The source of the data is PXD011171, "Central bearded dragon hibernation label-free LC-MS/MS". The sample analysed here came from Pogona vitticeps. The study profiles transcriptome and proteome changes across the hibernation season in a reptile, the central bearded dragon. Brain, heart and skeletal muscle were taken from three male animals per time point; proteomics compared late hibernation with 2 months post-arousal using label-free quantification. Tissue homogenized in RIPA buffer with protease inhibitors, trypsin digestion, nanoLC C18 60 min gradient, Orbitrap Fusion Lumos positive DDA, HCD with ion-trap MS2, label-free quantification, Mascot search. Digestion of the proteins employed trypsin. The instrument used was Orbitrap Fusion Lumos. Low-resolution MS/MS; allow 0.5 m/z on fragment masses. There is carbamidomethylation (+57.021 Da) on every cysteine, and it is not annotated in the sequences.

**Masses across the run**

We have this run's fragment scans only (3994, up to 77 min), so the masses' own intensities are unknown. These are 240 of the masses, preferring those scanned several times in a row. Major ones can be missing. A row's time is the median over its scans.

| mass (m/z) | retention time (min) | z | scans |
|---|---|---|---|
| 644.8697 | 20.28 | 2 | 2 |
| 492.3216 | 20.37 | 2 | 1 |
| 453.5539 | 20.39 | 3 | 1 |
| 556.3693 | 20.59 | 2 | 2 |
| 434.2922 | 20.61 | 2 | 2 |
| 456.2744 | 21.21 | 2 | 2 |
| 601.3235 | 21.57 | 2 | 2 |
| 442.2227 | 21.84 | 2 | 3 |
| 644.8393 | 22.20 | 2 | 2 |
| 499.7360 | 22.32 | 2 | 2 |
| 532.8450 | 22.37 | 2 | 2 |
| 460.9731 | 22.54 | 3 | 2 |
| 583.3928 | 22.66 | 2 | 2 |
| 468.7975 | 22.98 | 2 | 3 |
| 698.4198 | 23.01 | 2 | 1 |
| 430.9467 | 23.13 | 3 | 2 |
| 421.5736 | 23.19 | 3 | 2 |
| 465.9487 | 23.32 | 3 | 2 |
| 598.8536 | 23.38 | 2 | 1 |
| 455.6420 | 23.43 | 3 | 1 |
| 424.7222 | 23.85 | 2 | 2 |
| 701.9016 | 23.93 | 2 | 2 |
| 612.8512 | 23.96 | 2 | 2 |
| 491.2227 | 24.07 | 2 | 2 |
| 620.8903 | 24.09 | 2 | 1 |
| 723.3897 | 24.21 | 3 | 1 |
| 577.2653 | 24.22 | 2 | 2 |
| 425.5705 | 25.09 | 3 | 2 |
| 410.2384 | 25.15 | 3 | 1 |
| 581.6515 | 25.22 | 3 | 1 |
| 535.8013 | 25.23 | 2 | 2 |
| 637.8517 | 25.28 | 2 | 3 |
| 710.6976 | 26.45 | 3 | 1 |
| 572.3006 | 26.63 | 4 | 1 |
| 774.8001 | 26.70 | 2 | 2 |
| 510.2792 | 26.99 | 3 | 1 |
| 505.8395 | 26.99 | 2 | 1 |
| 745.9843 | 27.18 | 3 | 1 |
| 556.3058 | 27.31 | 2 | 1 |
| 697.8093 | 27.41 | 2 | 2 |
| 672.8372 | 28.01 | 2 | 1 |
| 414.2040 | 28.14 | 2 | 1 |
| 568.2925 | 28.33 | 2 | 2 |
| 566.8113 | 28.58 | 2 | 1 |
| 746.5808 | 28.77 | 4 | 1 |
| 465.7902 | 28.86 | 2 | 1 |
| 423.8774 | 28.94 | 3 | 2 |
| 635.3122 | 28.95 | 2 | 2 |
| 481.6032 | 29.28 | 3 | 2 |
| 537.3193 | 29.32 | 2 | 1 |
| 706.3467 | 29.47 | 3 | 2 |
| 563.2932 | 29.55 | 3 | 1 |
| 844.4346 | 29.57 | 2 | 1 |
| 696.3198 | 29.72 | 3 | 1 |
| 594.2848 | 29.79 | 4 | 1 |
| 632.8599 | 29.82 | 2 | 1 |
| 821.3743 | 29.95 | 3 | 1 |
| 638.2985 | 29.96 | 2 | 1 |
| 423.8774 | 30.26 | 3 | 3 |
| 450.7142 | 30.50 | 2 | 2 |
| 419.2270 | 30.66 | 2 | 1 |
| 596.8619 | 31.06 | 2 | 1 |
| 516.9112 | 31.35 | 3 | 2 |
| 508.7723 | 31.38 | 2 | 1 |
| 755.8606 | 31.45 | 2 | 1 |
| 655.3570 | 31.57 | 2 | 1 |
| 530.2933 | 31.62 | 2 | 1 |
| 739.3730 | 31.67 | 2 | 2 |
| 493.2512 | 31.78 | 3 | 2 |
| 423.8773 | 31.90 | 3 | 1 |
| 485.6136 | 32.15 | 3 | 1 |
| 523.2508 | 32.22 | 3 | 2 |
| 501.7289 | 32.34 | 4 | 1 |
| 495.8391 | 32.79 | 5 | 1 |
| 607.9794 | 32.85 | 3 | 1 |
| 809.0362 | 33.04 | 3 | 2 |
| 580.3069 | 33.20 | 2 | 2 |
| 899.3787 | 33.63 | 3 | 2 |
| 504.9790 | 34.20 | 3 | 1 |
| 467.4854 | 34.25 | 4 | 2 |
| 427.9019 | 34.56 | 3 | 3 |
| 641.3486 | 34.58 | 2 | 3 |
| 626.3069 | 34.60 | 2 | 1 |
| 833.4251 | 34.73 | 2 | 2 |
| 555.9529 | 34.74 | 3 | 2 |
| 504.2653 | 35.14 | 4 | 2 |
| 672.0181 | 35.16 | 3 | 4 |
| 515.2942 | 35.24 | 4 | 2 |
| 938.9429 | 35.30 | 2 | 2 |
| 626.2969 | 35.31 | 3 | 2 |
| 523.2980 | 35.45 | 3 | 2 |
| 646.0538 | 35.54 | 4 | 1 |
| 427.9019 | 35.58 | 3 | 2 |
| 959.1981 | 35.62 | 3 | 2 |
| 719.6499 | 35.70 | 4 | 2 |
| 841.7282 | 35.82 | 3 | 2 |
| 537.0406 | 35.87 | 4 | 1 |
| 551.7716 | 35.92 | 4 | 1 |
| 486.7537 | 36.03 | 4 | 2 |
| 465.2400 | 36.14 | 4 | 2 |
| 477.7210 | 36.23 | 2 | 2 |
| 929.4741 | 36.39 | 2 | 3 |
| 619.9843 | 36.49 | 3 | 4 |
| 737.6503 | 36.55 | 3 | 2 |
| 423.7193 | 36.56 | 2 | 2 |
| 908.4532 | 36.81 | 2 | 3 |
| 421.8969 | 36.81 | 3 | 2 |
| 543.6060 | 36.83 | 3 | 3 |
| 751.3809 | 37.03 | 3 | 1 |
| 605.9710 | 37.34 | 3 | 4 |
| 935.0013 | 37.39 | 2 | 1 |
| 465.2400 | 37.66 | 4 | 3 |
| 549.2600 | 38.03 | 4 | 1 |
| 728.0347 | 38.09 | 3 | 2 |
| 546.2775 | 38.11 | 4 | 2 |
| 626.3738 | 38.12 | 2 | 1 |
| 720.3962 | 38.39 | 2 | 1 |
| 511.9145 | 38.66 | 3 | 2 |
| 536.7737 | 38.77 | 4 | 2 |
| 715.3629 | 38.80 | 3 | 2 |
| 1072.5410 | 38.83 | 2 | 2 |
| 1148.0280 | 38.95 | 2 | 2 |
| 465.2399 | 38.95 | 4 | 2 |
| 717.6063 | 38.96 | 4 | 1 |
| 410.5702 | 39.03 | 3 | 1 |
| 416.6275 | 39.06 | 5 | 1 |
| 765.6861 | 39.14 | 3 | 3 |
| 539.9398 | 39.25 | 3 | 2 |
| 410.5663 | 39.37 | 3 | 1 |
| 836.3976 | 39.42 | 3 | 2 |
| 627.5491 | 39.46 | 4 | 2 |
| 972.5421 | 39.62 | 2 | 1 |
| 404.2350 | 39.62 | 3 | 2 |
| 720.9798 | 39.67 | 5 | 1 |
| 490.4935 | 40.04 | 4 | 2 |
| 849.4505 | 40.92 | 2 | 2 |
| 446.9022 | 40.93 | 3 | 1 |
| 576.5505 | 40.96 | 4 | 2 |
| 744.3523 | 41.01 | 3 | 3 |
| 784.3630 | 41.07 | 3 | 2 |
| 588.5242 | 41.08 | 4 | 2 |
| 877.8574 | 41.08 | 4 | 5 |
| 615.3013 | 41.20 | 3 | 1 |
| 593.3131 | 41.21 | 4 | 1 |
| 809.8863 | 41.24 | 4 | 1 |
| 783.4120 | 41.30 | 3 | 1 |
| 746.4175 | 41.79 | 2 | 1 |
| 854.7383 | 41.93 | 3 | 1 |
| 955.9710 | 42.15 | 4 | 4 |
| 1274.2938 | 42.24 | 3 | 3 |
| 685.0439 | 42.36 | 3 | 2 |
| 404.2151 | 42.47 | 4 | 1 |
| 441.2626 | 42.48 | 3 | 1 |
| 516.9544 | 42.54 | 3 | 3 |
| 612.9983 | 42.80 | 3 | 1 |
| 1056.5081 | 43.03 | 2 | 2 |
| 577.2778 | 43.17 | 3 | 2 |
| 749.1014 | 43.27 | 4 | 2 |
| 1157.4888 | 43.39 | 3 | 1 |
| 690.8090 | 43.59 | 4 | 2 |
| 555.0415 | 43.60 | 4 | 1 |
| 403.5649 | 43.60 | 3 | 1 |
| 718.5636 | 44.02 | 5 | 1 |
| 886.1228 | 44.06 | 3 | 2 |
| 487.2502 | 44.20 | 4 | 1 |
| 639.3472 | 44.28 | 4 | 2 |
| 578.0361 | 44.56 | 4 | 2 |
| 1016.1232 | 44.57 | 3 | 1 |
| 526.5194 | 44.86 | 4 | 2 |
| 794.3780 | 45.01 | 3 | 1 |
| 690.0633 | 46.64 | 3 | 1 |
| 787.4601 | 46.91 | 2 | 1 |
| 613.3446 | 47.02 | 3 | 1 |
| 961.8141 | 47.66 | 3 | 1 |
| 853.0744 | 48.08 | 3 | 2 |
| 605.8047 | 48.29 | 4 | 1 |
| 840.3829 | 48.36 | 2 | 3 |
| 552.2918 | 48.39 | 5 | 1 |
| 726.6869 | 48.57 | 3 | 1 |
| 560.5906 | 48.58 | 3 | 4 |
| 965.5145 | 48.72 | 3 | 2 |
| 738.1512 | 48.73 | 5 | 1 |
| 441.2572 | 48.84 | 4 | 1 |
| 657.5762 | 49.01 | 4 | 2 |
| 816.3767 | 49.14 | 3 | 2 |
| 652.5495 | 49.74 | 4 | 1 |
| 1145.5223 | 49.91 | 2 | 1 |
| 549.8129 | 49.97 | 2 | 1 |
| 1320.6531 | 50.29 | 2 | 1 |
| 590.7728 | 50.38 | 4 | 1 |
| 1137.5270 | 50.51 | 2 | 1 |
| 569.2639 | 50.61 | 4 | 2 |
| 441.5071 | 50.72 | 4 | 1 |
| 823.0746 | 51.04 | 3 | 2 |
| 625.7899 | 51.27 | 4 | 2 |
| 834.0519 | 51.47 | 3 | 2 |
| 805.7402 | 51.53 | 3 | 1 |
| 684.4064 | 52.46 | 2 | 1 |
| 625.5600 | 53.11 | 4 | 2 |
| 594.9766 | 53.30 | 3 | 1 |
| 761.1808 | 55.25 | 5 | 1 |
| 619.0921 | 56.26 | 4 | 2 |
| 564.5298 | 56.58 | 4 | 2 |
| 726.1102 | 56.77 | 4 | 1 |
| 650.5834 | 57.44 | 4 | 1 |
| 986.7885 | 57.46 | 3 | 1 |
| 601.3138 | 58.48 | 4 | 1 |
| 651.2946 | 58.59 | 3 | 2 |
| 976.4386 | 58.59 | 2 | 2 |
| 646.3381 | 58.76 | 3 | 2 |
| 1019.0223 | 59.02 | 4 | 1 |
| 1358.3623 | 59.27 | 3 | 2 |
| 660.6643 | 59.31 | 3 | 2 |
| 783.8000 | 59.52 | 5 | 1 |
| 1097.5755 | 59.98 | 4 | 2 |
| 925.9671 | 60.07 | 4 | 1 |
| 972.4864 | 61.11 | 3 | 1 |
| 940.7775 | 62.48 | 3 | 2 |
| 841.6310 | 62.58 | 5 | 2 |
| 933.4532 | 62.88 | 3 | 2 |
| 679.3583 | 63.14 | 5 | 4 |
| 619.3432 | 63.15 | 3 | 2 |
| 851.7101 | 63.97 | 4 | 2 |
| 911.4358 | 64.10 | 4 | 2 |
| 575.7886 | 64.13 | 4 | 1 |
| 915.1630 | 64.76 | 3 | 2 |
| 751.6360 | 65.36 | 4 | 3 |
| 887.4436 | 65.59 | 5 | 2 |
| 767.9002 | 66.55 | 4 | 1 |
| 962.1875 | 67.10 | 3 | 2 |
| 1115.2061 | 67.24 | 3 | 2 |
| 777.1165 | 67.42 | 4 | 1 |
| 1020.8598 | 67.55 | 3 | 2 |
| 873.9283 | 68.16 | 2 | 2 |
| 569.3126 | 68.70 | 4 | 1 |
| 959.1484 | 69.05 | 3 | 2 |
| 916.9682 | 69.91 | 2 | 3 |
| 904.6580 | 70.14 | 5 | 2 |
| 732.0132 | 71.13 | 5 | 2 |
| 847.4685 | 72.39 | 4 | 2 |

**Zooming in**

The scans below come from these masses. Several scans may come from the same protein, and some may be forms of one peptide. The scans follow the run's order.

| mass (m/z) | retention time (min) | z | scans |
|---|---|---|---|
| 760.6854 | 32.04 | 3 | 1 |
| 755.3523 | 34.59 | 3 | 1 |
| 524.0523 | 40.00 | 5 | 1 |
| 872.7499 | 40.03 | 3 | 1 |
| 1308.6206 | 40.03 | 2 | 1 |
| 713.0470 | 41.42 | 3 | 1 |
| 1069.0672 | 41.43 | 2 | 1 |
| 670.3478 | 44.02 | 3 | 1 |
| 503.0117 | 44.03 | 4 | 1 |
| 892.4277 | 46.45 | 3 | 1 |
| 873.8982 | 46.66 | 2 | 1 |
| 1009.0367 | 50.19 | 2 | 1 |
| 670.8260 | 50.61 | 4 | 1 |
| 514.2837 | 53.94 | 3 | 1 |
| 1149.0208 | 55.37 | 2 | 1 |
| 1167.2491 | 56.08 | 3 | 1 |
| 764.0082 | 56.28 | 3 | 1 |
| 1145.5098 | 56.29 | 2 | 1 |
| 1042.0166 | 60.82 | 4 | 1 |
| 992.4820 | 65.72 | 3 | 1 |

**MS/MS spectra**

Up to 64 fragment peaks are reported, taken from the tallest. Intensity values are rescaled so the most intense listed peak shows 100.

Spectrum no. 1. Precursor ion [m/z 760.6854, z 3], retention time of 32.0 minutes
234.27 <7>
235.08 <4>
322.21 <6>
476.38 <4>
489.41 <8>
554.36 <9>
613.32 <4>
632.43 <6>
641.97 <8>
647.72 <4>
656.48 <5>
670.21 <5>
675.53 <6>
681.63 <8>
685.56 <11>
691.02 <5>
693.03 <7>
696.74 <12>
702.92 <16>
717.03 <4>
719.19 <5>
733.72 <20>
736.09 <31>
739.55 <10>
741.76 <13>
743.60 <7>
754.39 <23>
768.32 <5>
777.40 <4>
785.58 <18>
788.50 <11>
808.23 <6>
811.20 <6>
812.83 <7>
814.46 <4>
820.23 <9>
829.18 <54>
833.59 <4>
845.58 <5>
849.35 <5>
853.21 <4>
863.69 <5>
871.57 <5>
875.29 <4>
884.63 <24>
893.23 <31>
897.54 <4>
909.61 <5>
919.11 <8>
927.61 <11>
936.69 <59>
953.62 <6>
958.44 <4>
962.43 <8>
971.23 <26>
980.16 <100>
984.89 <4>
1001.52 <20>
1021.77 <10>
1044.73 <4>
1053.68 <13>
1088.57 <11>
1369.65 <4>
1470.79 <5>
Possible identities:
#1 SSM(+15.99)SSQSVTSGHSPAKNDLESK, 0.99
Protein: LIM domain-binding protein 3 isoform X1 (LDB3, A0A6J0ULN4)
Matched peaks:
y2+ 234.27
b3+ 322.21
y4+ 476.38
y11++ 613.32
y12++ 641.97
y13++ 685.56
y20+++ 702.92
y14++ 736.09
y15++ 785.58
b16++ 788.50
y16-H2O++ or y16-NH3++ 820.23
y16++ 829.18
y7+ 833.59
b17++ 845.58
y17++ 893.23
y18-H2O++ 927.61
y18++ 936.69
y19-H2O++ 971.23
y19++ 980.16
y9+ 1001.52
y20++ 1053.68
y10+ 1088.57
y13+ 1369.65
y14+ 1470.79

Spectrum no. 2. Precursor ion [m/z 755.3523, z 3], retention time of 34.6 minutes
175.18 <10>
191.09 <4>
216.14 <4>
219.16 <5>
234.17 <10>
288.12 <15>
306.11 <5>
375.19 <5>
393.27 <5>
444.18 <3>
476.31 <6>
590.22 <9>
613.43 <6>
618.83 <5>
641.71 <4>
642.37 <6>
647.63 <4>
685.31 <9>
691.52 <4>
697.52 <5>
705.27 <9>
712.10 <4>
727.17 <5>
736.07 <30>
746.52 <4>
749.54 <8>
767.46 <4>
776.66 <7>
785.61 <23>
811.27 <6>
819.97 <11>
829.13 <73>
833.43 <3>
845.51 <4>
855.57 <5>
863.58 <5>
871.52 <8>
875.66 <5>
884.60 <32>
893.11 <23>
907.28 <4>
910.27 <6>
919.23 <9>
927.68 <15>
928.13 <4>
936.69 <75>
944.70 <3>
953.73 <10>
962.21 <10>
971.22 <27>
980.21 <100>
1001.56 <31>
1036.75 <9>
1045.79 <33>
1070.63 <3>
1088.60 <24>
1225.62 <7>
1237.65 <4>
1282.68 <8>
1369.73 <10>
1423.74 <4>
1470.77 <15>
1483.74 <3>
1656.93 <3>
Against scan 1, this peptide measures about 16.00 Da lighter. The peaks in common include that scan's y13++, y14+, y14++, y15++, y16++, y17++, y18++ and y19++. Moved by the same mass, divided by the ion's charge: scan 1's b3+ to 306.11, y20++ to 1045.79.
Possible identities:
#1 SSMSSQSVTSGHSPAKNDLESK, 0.99
Protein: LIM domain-binding protein 3 isoform X1 (LDB3, A0A6J0ULN4)
Matched peaks:
b2+ 175.18
y2-H2O+ 216.14
y2+ 234.17
b3-H2O+ 288.12
b3+ 306.11
b4-H2O+ 375.19
b4+ 393.27
y4+ 476.31
b6-H2O+ 590.22
y11++ 613.43
y13++ 685.31
y6+ 705.27
y14++ 736.07
parent-H2O+++ 749.54
y15++ 785.61
y16-H2O++ 819.97
y16++ 829.13
y7+ 833.43
y17++ 893.11
y18-H2O++ 927.68
y18++ 936.69
y19-H2O++ 971.22
y19++ 980.21
y9+ 1001.56
y20-H2O++ 1036.75
y20++ 1045.79
y10-H2O+ 1070.63
y10+ 1088.60
y11+ 1225.62
y12+ 1282.68
y13+ 1369.73
y14+ 1470.77
y16+ 1656.93

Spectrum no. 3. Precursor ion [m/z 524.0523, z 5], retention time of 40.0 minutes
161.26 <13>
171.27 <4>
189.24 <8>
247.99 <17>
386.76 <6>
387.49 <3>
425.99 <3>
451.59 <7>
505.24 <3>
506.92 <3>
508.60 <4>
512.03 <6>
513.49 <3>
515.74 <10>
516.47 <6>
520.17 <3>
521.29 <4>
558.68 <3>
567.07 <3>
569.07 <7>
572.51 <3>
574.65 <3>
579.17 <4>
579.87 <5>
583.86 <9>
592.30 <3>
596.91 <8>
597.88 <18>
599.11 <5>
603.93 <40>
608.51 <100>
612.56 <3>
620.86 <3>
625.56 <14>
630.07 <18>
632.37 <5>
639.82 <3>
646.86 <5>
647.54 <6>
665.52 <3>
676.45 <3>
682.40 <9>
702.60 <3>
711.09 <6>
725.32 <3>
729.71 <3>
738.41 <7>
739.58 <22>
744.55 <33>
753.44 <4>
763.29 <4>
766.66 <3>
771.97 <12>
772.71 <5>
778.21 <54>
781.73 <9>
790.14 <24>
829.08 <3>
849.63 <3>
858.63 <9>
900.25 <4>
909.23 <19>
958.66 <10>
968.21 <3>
Possible identities:
#1 TSPTGEKVTHTGQVYEEYDYRR, 0.99
Protein: NADH dehydrogenase [ubiquinone] iron-sulfur protein 6, mitochondrial (NDUFS6, A0A6J0TWA4)
Matched peaks:
b5-H2O+ 425.99
y7++ 515.74
y8++ 596.91
y11++ 739.58
y5+ 771.97
y12++ 790.14
y13++ or b16++ 858.63
y14++ 909.23
y15++ 958.66

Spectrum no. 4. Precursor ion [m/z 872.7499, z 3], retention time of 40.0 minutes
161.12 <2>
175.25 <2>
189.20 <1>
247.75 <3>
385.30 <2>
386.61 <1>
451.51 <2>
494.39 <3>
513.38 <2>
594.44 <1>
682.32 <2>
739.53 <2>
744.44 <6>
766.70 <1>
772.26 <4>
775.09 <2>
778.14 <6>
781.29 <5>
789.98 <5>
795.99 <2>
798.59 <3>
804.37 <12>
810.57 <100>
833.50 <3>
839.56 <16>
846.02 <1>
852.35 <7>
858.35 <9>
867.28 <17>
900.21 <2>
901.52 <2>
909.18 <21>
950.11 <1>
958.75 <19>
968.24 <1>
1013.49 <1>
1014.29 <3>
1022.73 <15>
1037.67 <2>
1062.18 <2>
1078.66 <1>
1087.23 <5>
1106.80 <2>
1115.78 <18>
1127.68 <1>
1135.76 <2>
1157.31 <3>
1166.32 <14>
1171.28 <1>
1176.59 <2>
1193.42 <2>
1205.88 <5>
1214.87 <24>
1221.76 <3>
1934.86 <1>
The same neutral mass as scan 3, at another charge and at about the same time. Recurring here: that scan's y5+, y11++, y12++, y14++ and y15++.
Possible identities:
#1 TSPTGEKVTHTGQVYEEYDYRR, 0.99
Protein: NADH dehydrogenase [ubiquinone] iron-sulfur protein 6, mitochondrial (NDUFS6, A0A6J0TWA4)
Matched peaks:
y3++ 247.75
y3+ 494.39
y16+++ 682.32
y11++ 739.53
y5+ 772.26
y12++ 789.98
y20-H2O+++ 804.37
y21+++ 839.56
y13++ or b16++ 858.35
y14++ 909.18
y15++ 958.75
y16++ 1022.73
b19++ 1062.18
y17++ 1087.23
y18++ 1115.78
y19++ 1166.32
y8+ 1193.42
y20++ 1214.87
b21++ 1221.76

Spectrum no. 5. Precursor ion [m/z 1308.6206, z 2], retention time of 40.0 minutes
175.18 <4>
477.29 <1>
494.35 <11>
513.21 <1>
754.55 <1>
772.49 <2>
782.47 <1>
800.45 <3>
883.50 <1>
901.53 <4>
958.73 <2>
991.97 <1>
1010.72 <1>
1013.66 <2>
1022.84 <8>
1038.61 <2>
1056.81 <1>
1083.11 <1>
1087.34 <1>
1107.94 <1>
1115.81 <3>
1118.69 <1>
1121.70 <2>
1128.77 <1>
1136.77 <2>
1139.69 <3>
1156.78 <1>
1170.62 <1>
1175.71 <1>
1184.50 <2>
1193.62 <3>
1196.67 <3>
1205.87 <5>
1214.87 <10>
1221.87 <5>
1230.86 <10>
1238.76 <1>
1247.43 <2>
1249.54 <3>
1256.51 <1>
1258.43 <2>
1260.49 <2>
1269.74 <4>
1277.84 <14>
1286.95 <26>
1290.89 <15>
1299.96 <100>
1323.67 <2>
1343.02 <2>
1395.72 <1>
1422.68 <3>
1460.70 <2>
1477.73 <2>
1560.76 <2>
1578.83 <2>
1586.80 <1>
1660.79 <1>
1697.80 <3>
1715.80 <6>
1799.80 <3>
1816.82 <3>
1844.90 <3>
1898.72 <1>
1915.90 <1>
Same neutral mass as scan 4, in a different charge state and at about the same time. Shared peaks include scan 4's b21++, y3+, y8+, y16++, y18++ and y20++.
Possible identities:
#1 TSPTGEKVTHTGQVYEEYDYRR, 0.99
Protein: NADH dehydrogenase [ubiquinone] iron-sulfur protein 6, mitochondrial (NDUFS6, A0A6J0TWA4)
Matched peaks:
y1+ 175.18
y3+ 494.35
b8-H2O+ 782.47
b8+ 800.45
y16++ 1022.84
b10+ 1038.61
y18++ 1115.81
b11+ 1139.69
y8+ 1193.62
b12+ 1196.67
y20-H2O++ 1205.87
y20++ 1214.87
b21++ 1221.87
y21++ 1258.43
parent-H2O++ 1299.96
y11+ 1477.73
y12-H2O+ 1560.76
y12+ 1578.83
b15+ 1586.80
y14-NH3+ 1799.80
y14+ 1816.82
b17+ 1844.90

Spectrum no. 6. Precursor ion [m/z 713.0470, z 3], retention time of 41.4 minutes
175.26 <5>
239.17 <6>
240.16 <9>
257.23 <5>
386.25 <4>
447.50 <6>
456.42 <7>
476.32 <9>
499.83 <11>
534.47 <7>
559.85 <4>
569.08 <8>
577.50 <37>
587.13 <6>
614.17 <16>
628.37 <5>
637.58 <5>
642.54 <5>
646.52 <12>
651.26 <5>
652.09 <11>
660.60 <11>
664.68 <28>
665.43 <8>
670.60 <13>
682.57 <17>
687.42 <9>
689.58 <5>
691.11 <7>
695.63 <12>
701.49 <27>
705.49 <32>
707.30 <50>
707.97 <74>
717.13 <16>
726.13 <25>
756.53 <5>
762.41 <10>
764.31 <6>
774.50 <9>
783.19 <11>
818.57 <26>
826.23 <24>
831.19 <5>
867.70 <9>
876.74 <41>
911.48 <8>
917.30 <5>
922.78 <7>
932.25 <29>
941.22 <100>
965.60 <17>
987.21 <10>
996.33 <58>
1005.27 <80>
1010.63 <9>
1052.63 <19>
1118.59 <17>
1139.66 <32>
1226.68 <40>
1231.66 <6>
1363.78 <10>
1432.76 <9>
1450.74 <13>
Possible identities:
#1 KQETSISHSSSFLKTTSIR, 0.99
Protein: LIM domain-binding protein 3 isoform X1 (LDB3, A0A6J0ULN4)
Matched peaks:
y1+ 175.26
b2-H2O+ 239.17
b2-NH3+ 240.16
b2+ 257.23
b3+ 386.25
b8++ 456.42
y4+ 476.32
b9++ 499.83
b10-H2O++ 534.47
y5+ 577.50
b11++ 587.13
y11++ 614.17
b12-H2O++ 651.26
b12++ 660.60
y18+++ 670.60
y12++ 682.57
b6+ 687.42
y6+ 705.49
parent-H2O+++ 707.30
b13-H2O++ 707.97
b13++ or y13-H2O++ 717.13
y13++ 726.13
b7-H2O+ 756.53
b7+ 774.50
y7+ 818.57
y15++ 826.23
y16-H2O++ 867.70
y16++ 876.74
b8+ 911.48
y17-H2O++ 932.25
y17++ 941.22
y8+ 965.60
y18++ 1005.27
y9+ 1052.63
y10+ 1139.66
y11+ 1226.68
y12+ 1363.78
b13+ 1432.76
y13+ 1450.74

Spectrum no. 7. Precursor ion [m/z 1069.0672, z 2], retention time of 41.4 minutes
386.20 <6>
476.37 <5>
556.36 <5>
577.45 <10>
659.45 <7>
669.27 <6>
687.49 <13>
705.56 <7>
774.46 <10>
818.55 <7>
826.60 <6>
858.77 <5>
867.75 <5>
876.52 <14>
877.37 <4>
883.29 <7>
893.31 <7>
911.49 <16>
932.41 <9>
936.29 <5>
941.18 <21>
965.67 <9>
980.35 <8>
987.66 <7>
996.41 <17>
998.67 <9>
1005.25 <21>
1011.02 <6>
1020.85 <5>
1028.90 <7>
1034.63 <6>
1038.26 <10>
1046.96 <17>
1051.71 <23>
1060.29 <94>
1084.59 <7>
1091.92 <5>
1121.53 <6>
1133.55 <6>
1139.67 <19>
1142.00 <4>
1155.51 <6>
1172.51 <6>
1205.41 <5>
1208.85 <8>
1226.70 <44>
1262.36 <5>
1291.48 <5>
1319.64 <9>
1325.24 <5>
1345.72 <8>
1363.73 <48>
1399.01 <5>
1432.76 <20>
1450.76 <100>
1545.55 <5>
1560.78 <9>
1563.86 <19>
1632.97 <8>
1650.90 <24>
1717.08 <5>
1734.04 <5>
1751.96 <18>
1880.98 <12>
Same neutral mass as scan 6, in a different charge state and at about the same time. Recurring here: scan 6's y8+, y10+, y11+, y12+, y13+, y16++, y17++ and y18++.
Possible identities:
#1 KQETSISHSSSFLKTTSIR, 0.99
Protein: LIM domain-binding protein 3 isoform X1 (LDB3, A0A6J0ULN4)
Matched peaks:
b3+ 386.20
y4+ 476.37
b5-H2O+ 556.36
y5+ 577.45
a6+ 659.45
b6-H2O+ 669.27
b6+ or y6-H2O+ 687.49
y6+ 705.56
b7+ 774.46
y7+ 818.55
y16++ 876.52
b8+ 911.49
y17++ 941.18
y8+ 965.67
b9+ 998.67
y18++ 1005.25
y9-H2O+ 1034.63
parent-H2O++ 1060.29
y10+ 1139.67
b11-NH3+ 1155.51
b11+ 1172.51
y11+ 1226.70
b12+ 1319.64
y12-H2O+ 1345.72
y12+ 1363.73
b13+ 1432.76
y13+ 1450.76
b14+ 1560.78
y14+ 1563.86
y15-H2O+ 1632.97
y15+ 1650.90
y16-H2O+ 1734.04
y16+ 1751.96
y17+ 1880.98

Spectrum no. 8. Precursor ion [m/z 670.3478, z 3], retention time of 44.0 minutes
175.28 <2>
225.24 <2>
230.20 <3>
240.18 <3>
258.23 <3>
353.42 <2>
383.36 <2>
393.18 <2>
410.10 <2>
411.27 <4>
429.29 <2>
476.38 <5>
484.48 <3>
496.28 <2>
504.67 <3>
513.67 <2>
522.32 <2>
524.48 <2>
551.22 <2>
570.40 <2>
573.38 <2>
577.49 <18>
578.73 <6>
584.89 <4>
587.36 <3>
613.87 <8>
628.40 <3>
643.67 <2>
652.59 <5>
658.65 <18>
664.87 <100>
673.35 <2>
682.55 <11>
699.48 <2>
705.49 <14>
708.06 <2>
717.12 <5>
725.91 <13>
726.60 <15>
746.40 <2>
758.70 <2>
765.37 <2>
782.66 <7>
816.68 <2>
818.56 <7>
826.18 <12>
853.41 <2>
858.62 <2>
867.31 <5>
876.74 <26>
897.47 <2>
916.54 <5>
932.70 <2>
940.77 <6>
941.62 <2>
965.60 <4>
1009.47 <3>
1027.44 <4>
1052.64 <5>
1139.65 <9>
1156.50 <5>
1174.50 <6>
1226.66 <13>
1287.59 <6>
Relative to scan 6, this peptide measures about 128.10 Da lighter. The peaks in common include that scan's y9+, y10+, y11+, y11++, y12++, y13++, y15++ and y16++. Shifted by that mass: scan 6's b3+ to 258.23 (b2+ here).
Possible identities:
#1 QETSISHSSSFLKTTSIR, 0.99
Protein: LIM domain-binding protein 3 isoform X1 (LDB3, A0A6J0ULN4)
Matched peaks:
y1+ 175.28
a2+ 230.20
b2-H2O+ 240.18
b2+ 258.23
y6++ 353.42
b4-NH3+ 429.29
y4+ 476.38
y5+ 577.49
y11++ 613.87
y12++ 682.55
y6+ 705.49
y13++ 725.91
b7-H2O+ 765.37
y14++ 782.66
y7+ 818.56
y15++ 826.18
y16++ 876.74
y8+ 965.60
b10-NH3+ 1027.44
y9+ 1052.64
y10+ 1139.65
b11-NH3+ 1174.50
y11+ 1226.66
b12-NH3+ 1287.59

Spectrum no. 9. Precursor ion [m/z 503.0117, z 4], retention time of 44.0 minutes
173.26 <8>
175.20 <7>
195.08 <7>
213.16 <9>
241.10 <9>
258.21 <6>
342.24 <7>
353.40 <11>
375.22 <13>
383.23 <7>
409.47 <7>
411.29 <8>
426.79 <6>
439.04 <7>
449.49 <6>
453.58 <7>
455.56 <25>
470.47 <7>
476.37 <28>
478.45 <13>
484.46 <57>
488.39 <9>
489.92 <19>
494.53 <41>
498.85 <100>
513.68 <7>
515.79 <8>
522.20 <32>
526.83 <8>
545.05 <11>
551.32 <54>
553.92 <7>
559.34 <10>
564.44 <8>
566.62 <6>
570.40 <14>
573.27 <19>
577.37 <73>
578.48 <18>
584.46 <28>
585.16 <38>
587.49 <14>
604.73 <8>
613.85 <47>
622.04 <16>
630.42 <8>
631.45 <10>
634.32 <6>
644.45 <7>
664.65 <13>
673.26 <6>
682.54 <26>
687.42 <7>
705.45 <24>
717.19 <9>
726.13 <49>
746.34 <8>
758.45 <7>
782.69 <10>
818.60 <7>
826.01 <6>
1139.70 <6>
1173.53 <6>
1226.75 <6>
Same neutral mass as scan 8, at another charge and at about the same time. The peaks in common include that scan's y7+, y10+, y11+, y11++, y12++, y13++, y14++ and y15++.
Possible identities:
#1 QETSISHSSSFLKTTSIR, 0.99
Protein: LIM domain-binding protein 3 isoform X1 (LDB3, A0A6J0ULN4)
Matched peaks:
y1+ 175.20
b2-NH3+ 241.10
b2+ 258.21
b3-NH3+ 342.24
y6++ 353.40
y3+ 375.22
y12+++ 455.56
b9-H2O++ 470.47
y4+ 476.37
b13+++ or y13-H2O+++ 478.45
y13+++ 484.46
parent-H2O++++ 498.85
y14+++ 522.20
y9++ 526.83
y15+++ 551.32
b5+ 559.34
y10++ 570.40
y5+ 577.37
y5+ M+1 578.48
b11-H2O++ 587.49
y11++ 613.85
y12++ 682.54
y6-H2O+ 687.42
y6+ 705.45
b13++ or y13-H2O++ 717.19
y13++ 726.13
b14-H2O++ 758.45
y14++ 782.69
y7+ 818.60
y15++ 826.01
y10+ 1139.70
b11-H2O+ 1173.53
y11+ 1226.75

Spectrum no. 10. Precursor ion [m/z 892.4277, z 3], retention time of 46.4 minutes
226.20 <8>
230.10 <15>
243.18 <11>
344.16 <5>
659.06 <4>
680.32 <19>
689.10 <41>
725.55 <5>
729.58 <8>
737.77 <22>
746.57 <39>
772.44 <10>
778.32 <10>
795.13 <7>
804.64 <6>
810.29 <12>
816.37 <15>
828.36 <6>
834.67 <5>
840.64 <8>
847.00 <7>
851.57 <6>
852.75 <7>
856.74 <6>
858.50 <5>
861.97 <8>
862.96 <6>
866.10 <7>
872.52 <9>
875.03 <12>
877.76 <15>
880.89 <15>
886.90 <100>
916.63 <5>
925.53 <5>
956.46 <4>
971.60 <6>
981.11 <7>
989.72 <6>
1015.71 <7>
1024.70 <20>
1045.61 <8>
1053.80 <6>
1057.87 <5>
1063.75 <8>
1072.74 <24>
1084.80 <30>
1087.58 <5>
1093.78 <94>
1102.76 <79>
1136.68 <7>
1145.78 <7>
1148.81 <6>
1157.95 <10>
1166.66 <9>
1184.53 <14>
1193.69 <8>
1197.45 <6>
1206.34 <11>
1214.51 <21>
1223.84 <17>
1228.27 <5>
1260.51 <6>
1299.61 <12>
Possible identities:
#1 TQNKPEEELDDWSRRSSNLQSR, 0.90
Protein: LIM domain-binding protein 3 isoform X1 (LDB3, A0A6J0ULN4)
Matched peaks:
b2+ 230.10
b3+ 344.16
y11++ 689.10
y12++ 746.57
b7-NH3+ or y20-H2O+++ 810.29
y20+++ 816.37
y14-H2O++ 851.57
b8+ 956.46
y16++ 989.72
y18-H2O++ 1093.78
y18++ 1102.76
y19++ or b10-H2O+ 1166.66
b10+ 1184.53
y20++ 1223.84
b11+ 1299.61

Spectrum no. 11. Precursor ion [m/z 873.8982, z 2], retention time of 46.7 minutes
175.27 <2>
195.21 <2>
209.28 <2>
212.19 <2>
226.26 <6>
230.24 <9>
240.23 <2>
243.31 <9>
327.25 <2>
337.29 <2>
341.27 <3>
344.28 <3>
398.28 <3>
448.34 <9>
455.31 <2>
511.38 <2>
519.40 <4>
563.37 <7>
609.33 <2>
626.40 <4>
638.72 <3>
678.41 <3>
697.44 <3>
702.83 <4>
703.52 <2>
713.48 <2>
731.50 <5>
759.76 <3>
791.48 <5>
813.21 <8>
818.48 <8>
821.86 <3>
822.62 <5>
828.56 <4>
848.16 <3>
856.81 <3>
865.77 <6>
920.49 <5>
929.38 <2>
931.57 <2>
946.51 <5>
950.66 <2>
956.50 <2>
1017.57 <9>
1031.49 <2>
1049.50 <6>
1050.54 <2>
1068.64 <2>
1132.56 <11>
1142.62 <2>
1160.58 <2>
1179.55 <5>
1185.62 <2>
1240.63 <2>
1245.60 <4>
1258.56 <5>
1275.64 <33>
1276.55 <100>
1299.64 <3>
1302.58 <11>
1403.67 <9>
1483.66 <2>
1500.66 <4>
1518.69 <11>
Relative to scan 10, the neutral mass is about 928.48 Da lighter. The peaks in common include that scan's b2+, b3+, b8+ and b11+.
Possible identities:
#1 TQNKPEEELDDWSR, 0.99
Protein: LIM domain-binding protein 3 isoform X1 (LDB3, A0A6J0ULN4)
Matched peaks:
y1+ 175.27
b2-H2O+ 212.19
b2+ 230.24
b3-NH3+ 327.25
b3+ 344.28
y3+ 448.34
b4-NH3+ 455.31
y4+ 563.37
y5+ 678.41
y6+ 791.48
y7+ 920.49
b8+ 956.50
y8-H2O+ 1031.49
y8+ 1049.50
y8+ M+1 1050.54
y9-H2O+ 1160.58
y10-NH3+ 1258.56
y10+ 1275.64
b11+ 1299.64
y11+ 1403.67
y12-NH3+ 1500.66

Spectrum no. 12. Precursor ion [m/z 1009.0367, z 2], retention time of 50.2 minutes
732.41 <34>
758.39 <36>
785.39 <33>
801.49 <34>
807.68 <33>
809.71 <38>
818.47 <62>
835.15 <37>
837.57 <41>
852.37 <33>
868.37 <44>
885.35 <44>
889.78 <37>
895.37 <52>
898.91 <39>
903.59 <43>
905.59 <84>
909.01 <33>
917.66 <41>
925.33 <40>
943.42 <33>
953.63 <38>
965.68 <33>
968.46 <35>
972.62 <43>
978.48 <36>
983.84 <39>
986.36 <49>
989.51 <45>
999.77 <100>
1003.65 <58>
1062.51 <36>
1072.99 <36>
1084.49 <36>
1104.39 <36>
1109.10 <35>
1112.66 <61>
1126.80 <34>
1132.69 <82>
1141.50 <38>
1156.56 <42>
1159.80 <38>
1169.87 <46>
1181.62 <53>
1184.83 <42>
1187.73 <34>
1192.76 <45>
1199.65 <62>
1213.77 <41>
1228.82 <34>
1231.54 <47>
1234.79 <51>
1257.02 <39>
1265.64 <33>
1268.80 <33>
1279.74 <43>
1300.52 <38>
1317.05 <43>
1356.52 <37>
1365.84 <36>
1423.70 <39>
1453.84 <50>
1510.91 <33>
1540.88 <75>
Possible identities:
#1 SSSSKSSSFKVSPLTFNVK, 0.99
Protein: Caveolae-associated protein 2 (CAVIN2, A0A6J0UZT4)
Matched peaks:
y7+ 818.47
y15++ 835.15
b9+ 885.35
y8+ 905.59
y18++ 965.68
b11+ 1112.66
y10+ 1132.69
b12+ 1199.65
y11+ 1279.74
y13+ 1453.84
y14+ 1540.88

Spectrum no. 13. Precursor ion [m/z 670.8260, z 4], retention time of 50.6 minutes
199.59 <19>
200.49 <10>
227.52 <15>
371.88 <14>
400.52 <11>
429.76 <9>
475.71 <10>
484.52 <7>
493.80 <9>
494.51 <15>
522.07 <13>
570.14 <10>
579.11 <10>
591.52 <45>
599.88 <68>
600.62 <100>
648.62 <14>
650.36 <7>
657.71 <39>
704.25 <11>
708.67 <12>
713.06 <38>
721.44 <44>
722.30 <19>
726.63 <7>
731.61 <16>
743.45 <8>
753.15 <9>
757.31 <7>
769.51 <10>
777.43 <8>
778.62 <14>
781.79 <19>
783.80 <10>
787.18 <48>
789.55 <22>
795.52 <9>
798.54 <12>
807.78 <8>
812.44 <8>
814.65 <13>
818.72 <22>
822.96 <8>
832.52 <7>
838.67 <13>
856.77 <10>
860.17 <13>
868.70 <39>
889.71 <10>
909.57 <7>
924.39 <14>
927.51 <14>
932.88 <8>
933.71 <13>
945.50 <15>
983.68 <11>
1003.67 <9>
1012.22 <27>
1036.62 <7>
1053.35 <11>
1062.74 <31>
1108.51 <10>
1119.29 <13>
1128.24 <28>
Possible identities:
#1 ILAQMTGTEYMQDPDEDALRRAR, 0.99
Protein: a variant or close relative of LIM domain-binding protein 3 isoform X1 (LDB3, A0A6J0ULN4)
Matched peaks:
y6++ 371.88
y8++ 493.80
y10++ 599.88
y11++ 657.71
y12++ 721.44
y13++ 787.18
y14++ 868.70
b9-H2O+ 927.51
y15++ 932.88
b9+ 945.50
y16++ 983.68
y17++ 1012.22
y18++ 1062.74
b10+ 1108.51
y19++ 1128.24

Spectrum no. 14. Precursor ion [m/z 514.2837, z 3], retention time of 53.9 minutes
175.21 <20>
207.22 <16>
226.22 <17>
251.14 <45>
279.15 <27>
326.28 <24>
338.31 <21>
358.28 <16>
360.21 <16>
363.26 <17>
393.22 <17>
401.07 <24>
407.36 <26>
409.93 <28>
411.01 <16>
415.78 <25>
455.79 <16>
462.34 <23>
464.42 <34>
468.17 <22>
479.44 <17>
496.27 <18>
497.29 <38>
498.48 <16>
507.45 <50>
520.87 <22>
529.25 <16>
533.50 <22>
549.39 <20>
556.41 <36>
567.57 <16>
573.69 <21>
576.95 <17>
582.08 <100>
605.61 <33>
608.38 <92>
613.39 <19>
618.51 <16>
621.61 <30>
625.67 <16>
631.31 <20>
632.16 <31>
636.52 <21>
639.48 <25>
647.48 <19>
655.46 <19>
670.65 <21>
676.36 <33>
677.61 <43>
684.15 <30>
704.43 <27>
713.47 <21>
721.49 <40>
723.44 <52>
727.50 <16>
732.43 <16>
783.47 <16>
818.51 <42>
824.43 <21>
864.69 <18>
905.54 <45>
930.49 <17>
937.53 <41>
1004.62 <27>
Against scan 12, this peptide measures about 476.23 Da lighter. Shared peaks include that scan's y7+ and y8+. Shifted by that mass, divided by the ion's charge: scan 12's b12+ to 723.44 (b7+ here), y18++ to 727.50 (y13++ here).
Possible identities:
#1 SSSFKVSPLTFNVK, 0.99
Protein: Caveolae-associated protein 2 (CAVIN2, A0A6J0UZT4)
Matched peaks:
b2+ 175.21
y3+ 360.21
y7++ 409.93
y4+ 507.45
y5+ 608.38
b12-H2O++ 639.48
y12++ 684.15
y6-NH3+ 704.43
y6+ 721.49
b7+ 723.44
y13++ 727.50
y7+ 818.51
y8+ 905.54
y9+ 1004.62

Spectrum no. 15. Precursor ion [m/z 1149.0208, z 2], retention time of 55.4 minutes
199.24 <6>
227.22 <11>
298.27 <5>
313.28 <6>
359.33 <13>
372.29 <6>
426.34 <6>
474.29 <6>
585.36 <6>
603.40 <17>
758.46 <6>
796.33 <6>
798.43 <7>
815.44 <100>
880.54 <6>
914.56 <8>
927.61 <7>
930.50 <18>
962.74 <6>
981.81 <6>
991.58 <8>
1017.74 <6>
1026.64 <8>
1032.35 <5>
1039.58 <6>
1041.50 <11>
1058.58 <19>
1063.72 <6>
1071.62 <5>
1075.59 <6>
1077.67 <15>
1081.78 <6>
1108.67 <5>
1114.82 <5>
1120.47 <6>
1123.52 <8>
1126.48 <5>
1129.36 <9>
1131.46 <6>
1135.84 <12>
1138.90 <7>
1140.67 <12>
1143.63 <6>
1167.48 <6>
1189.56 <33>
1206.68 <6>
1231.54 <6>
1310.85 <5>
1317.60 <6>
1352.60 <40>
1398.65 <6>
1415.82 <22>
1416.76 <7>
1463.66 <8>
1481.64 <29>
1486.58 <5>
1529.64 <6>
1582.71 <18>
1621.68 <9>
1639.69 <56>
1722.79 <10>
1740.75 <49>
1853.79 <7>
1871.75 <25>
Possible identities:
#1 ILAQMTGTEYMQDPDEDALR, 0.99
Protein: LIM domain-binding protein 3 isoform X1 (LDB3, A0A6J0ULN4)
Matched peaks:
a2+ 199.24
b2+ 227.22
b3+ 298.27
y3+ 359.33
b4+ 426.34
y4+ 474.29
y5-H2O+ 585.36
y5+ 603.40
y7+ 815.44
y8+ 930.50
y17-H2O++ 991.58
y9-NH3+ 1041.50
y9+ 1058.58
b10+ 1108.67
y10+ 1189.56
y11+ 1352.60
y12-H2O+ 1463.66
y12+ 1481.64
y13+ 1582.71
y14-H2O+ 1621.68
y14+ 1639.69
y15-H2O+ 1722.79
y15+ 1740.75
y16-H2O+ 1853.79
y16+ 1871.75

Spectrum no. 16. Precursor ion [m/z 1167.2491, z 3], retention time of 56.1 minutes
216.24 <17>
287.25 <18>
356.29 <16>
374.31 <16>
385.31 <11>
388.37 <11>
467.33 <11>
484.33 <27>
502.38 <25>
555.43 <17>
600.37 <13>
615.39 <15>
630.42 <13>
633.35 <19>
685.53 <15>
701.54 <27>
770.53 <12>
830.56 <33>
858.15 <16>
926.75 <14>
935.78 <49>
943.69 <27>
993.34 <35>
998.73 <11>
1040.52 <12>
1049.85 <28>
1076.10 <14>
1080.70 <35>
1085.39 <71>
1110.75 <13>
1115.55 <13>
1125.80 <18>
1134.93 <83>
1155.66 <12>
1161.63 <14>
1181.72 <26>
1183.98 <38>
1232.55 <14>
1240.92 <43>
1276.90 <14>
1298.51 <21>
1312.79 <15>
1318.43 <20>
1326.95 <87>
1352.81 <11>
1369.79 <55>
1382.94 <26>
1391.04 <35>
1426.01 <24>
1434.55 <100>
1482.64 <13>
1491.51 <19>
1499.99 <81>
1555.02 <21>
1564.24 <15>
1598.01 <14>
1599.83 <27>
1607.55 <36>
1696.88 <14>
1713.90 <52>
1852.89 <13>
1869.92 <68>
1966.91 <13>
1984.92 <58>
Possible identities:
#1 SAQSQMSQGDLVVAIDGVNTEGMTHLEAQNKIK, 0.99
Protein: LIM domain-binding protein 3 isoform X1 (LDB3, A0A6J0ULN4)
Matched peaks:
b3+ 287.25
b4-H2O+ 356.29
b4+ 374.31
y3+ 388.37
b5-H2O+ or y4-H2O+ 484.33
y4+ 502.38
b6-H2O+ 615.39
y5+ 630.42
b6+ 633.35
y12++ 685.53
y6+ 701.54
y7+ 830.56
y17++ 935.78
y8+ 943.69
y18++ 993.34
y19++ 1049.85
y20-H2O++ 1076.10
y9+ 1080.70
y20++ 1085.39
b11-H2O+ 1115.55
y21-H2O++ 1125.80
y21++ 1134.93
parent-H2O+++ 1161.63
y10+ 1181.72
y22++ 1183.98
b12+ 1232.55
y23++ 1240.92
y24++ 1298.51
y11+ 1312.79
y25++ 1326.95
y12-NH3+ 1352.81
y12+ 1369.79
y26++ 1391.04
y27++ 1434.55
y28++ or b29++ 1499.99
y29-H2O++ 1555.02
y29++ 1564.24
y14+ 1599.83
y30++ 1607.55
y15-NH3+ 1696.88
y15+ 1713.90
y17+ 1869.92
y18+ 1984.92

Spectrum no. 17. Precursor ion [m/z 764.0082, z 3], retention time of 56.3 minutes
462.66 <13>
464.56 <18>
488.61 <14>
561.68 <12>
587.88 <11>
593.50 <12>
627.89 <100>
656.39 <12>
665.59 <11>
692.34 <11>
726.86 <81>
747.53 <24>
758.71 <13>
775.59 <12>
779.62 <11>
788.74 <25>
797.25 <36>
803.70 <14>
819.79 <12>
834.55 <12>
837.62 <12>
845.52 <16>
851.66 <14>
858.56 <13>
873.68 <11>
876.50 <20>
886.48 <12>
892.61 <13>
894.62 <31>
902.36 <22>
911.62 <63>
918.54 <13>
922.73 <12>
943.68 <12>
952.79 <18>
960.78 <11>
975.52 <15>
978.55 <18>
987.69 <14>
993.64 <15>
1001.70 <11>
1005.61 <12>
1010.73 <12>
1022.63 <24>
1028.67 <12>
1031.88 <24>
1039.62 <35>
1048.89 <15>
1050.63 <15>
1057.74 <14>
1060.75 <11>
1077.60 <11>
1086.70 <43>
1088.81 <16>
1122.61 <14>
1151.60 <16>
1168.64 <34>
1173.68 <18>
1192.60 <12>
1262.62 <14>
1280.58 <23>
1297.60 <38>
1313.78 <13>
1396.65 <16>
Possible identities:
#1 TSLADVCFVEEQNAVYCER, 0.99
Protein: LIM domain-binding protein 3 isoform X1 (LDB3, A0A6J0ULN4)
Matched peaks:
b9-H2O++ or b5+ 488.61
b7+ or b13++ 747.53
y6+ 797.25
b8-H2O+ 876.50
b8+ 894.62
y14++ 902.36
y7+ 911.62
b9+ 993.64
y8-NH3+ 1022.63
y8+ 1039.62
b10+ 1122.61
y9+ 1168.64
y10+ 1297.60
y11+ 1396.65

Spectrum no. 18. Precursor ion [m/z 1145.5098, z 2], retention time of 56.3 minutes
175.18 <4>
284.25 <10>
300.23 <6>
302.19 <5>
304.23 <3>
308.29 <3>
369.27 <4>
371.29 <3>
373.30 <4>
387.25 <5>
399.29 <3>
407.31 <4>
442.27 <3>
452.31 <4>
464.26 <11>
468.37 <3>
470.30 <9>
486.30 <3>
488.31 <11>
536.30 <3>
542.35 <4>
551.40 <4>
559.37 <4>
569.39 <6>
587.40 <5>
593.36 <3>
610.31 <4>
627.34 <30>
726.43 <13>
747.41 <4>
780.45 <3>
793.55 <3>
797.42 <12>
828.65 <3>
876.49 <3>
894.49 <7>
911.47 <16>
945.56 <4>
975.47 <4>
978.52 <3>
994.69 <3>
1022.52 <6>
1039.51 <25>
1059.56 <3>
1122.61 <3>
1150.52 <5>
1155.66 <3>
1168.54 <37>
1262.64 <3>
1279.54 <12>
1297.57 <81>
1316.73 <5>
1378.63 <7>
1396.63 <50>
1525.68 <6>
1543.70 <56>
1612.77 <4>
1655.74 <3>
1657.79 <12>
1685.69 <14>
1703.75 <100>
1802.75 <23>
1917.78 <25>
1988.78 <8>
Same neutral mass as scan 17, in a different charge state and at about the same time. Recurring here: scan 17's b10+, y6+, y7+, y8+, y9+, y10+ and y11+.
Possible identities:
#1 TSLADVCFVEEQNAVYCER, 0.99
Protein: LIM domain-binding protein 3 isoform X1 (LDB3, A0A6J0ULN4)
Matched peaks:
y1+ 175.18
b3-H2O+ 284.25
b3+ 302.19
y2+ 304.23
b4+ 373.30
y3+ 464.26
b5-H2O+ 470.30
b5+ 488.31
a6+ 559.37
b6-H2O+ 569.39
b6+ 587.40
y4-NH3+ 610.31
y4+ 627.34
y5+ 726.43
b7+ 747.41
y6-NH3+ 780.45
y6+ 797.42
b8-H2O+ 876.49
y7+ 911.47
b9-H2O+ 975.47
y8-NH3+ 1022.52
y8+ 1039.51
b10+ 1122.61
y9-H2O+ 1150.52
y9+ 1168.54
y10-H2O+ 1279.54
y10+ 1297.57
y11-H2O+ 1378.63
y11+ 1396.63
y12-H2O+ 1525.68
y12+ 1543.70
y13-H2O+ 1685.69
y13+ 1703.75
y14+ 1802.75
y15+ 1917.78
y16+ 1988.78

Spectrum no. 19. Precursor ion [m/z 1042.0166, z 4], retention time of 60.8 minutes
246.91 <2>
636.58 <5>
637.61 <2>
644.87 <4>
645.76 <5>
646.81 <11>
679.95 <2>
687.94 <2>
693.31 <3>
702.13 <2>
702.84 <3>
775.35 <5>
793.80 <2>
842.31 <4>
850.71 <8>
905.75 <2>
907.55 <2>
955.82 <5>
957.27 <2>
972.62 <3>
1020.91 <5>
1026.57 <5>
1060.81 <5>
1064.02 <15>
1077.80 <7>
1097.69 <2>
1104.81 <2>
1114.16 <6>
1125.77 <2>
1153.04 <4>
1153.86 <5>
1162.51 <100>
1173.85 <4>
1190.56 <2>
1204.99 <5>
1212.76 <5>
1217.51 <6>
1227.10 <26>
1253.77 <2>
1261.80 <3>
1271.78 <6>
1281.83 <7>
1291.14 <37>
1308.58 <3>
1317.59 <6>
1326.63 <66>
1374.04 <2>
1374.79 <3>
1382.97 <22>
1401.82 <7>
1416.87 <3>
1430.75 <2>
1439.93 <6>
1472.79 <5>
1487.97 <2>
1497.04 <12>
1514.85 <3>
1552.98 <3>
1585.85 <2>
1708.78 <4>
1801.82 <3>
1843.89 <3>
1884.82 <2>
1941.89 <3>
Possible identities:
#1 QKEVNENFAIDLIAEEPVSEVETRVISCDGGGGALGHPK, 0.99
Protein: NADH dehydrogenase [ubiquinone] iron-sulfur protein 6, mitochondrial (NDUFS6, A0A6J0TWA4)
Matched peaks:
y10+ 850.71
y19++ 955.82
b8-NH3+ 972.62
b9+ 1060.81
y21++ or b19++ 1064.02
y12+ 1125.77
b10+ 1173.85
y13+ 1212.76
b11-NH3+ 1271.78
y25-H2O++ 1281.83
y26++ 1326.63
y27++ 1382.97
b12+ 1401.82
y29-H2O++ 1487.97
y29++ 1497.04
b13+ 1514.85
b14+ 1585.85
b16+ 1843.89

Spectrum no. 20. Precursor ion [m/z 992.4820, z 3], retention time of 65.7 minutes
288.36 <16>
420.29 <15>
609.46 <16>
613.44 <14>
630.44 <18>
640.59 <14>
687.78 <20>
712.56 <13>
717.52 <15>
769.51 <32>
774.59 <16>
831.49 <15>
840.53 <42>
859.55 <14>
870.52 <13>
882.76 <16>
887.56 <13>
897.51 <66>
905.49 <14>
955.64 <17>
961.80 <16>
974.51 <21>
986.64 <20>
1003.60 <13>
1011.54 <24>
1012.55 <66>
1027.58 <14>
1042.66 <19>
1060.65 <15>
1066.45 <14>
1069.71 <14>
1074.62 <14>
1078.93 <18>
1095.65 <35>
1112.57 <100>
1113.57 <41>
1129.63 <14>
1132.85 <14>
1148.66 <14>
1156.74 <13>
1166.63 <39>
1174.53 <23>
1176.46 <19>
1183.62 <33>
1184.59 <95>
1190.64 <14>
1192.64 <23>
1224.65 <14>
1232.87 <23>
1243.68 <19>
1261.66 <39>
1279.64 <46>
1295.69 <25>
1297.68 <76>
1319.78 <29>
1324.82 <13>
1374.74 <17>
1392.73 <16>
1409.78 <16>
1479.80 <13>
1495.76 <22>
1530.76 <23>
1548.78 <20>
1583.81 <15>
Possible identities:
#1 ASFNPLSSTSAESLSSILATNGACTGYLR, 0.99
Protein: LIM domain-binding protein 3 isoform X1 (LDB3, A0A6J0ULN4)
Matched peaks:
y2+ 288.36
b4+ 420.29
y5+ 609.46
b6-NH3+ 613.44
b6+ 630.44
b7+ 717.52
y6+ 769.51
b17-H2O++ 831.49
y7+ or b17++ 840.53
b9-H2O+ 887.56
y8+ 897.51
b9+ 905.49
b10-H2O+ 974.51
parent-H2O+++ 986.64
y9+ 1011.54
y10+ 1112.57
y10+ M+1 1113.57
y11-NH3+ 1166.63
b12-H2O+ 1174.53
y11+ 1183.62
b12+ 1192.64
b13-H2O+ 1261.66
b13+ 1279.64
b14-H2O+ 1374.74
y13+ 1409.78
b15+ 1479.80
b16-H2O+ 1548.78
y15+ 1583.81

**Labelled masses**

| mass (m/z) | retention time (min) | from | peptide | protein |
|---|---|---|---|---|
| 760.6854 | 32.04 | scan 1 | SSM(+15.99)SSQSVTSGHSPAKNDLESK | LDB3 |
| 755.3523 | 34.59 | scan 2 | SSMSSQSVTSGHSPAKNDLESK | LDB3 |
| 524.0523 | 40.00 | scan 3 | TSPTGEKVTHTGQVYEEYDYRR | NDUFS6 |
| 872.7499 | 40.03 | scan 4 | TSPTGEKVTHTGQVYEEYDYRR | NDUFS6 |
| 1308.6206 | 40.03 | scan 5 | TSPTGEKVTHTGQVYEEYDYRR | NDUFS6 |
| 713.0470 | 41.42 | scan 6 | KQETSISHSSSFLKTTSIR | LDB3 |
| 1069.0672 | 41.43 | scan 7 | KQETSISHSSSFLKTTSIR | LDB3 |
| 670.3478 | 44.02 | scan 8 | QETSISHSSSFLKTTSIR | LDB3 |
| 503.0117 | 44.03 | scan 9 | QETSISHSSSFLKTTSIR | LDB3 |
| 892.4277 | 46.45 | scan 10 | TQNKPEEELDDWSRRSSNLQSR | LDB3 |
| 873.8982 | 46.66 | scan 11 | TQNKPEEELDDWSR | LDB3 |
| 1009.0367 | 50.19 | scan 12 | SSSSKSSSFKVSPLTFNVK | CAVIN2 |
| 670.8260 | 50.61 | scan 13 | ILAQMTGTEYMQDPDEDALRRAR | a variant or close relative of LDB3 |
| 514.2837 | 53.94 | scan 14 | SSSFKVSPLTFNVK | CAVIN2 |
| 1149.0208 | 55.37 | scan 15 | ILAQMTGTEYMQDPDEDALR | LDB3 |
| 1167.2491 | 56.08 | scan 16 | SAQSQMSQGDLVVAIDGVNTEGMTHLEAQNKIK | LDB3 |
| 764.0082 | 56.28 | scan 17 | TSLADVCFVEEQNAVYCER | LDB3 |
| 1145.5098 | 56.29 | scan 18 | TSLADVCFVEEQNAVYCER | LDB3 |
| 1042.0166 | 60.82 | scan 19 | QKEVNENFAIDLIAEEPVSEVETRVISCDGGGGALGHPK | NDUFS6 |
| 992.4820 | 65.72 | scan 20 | ASFNPLSSTSAESLSSILATNGACTGYLR | LDB3 |

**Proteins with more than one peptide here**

- Scans 1, 2, 6, 7, 8, 9, 10, 11, 13, 15, 16, 17, 18 and 20: 10 peptides of LIM domain-binding protein 3 isoform X1 (LDB3, A0A6J0ULN4) or of its close relatives.
- Scans 3, 4, 5 and 19: 2 peptides of NADH dehydrogenase [ubiquinone] iron-sulfur protein 6, mitochondrial (NDUFS6, A0A6J0TWA4). These scans cover residues 40-61 and 68-106 of its 133 residues.
- Scans 12 and 14: 2 peptides of Caveolae-associated protein 2 (CAVIN2, A0A6J0UZT4). These scans cover residues 292-310 of its 439 residues.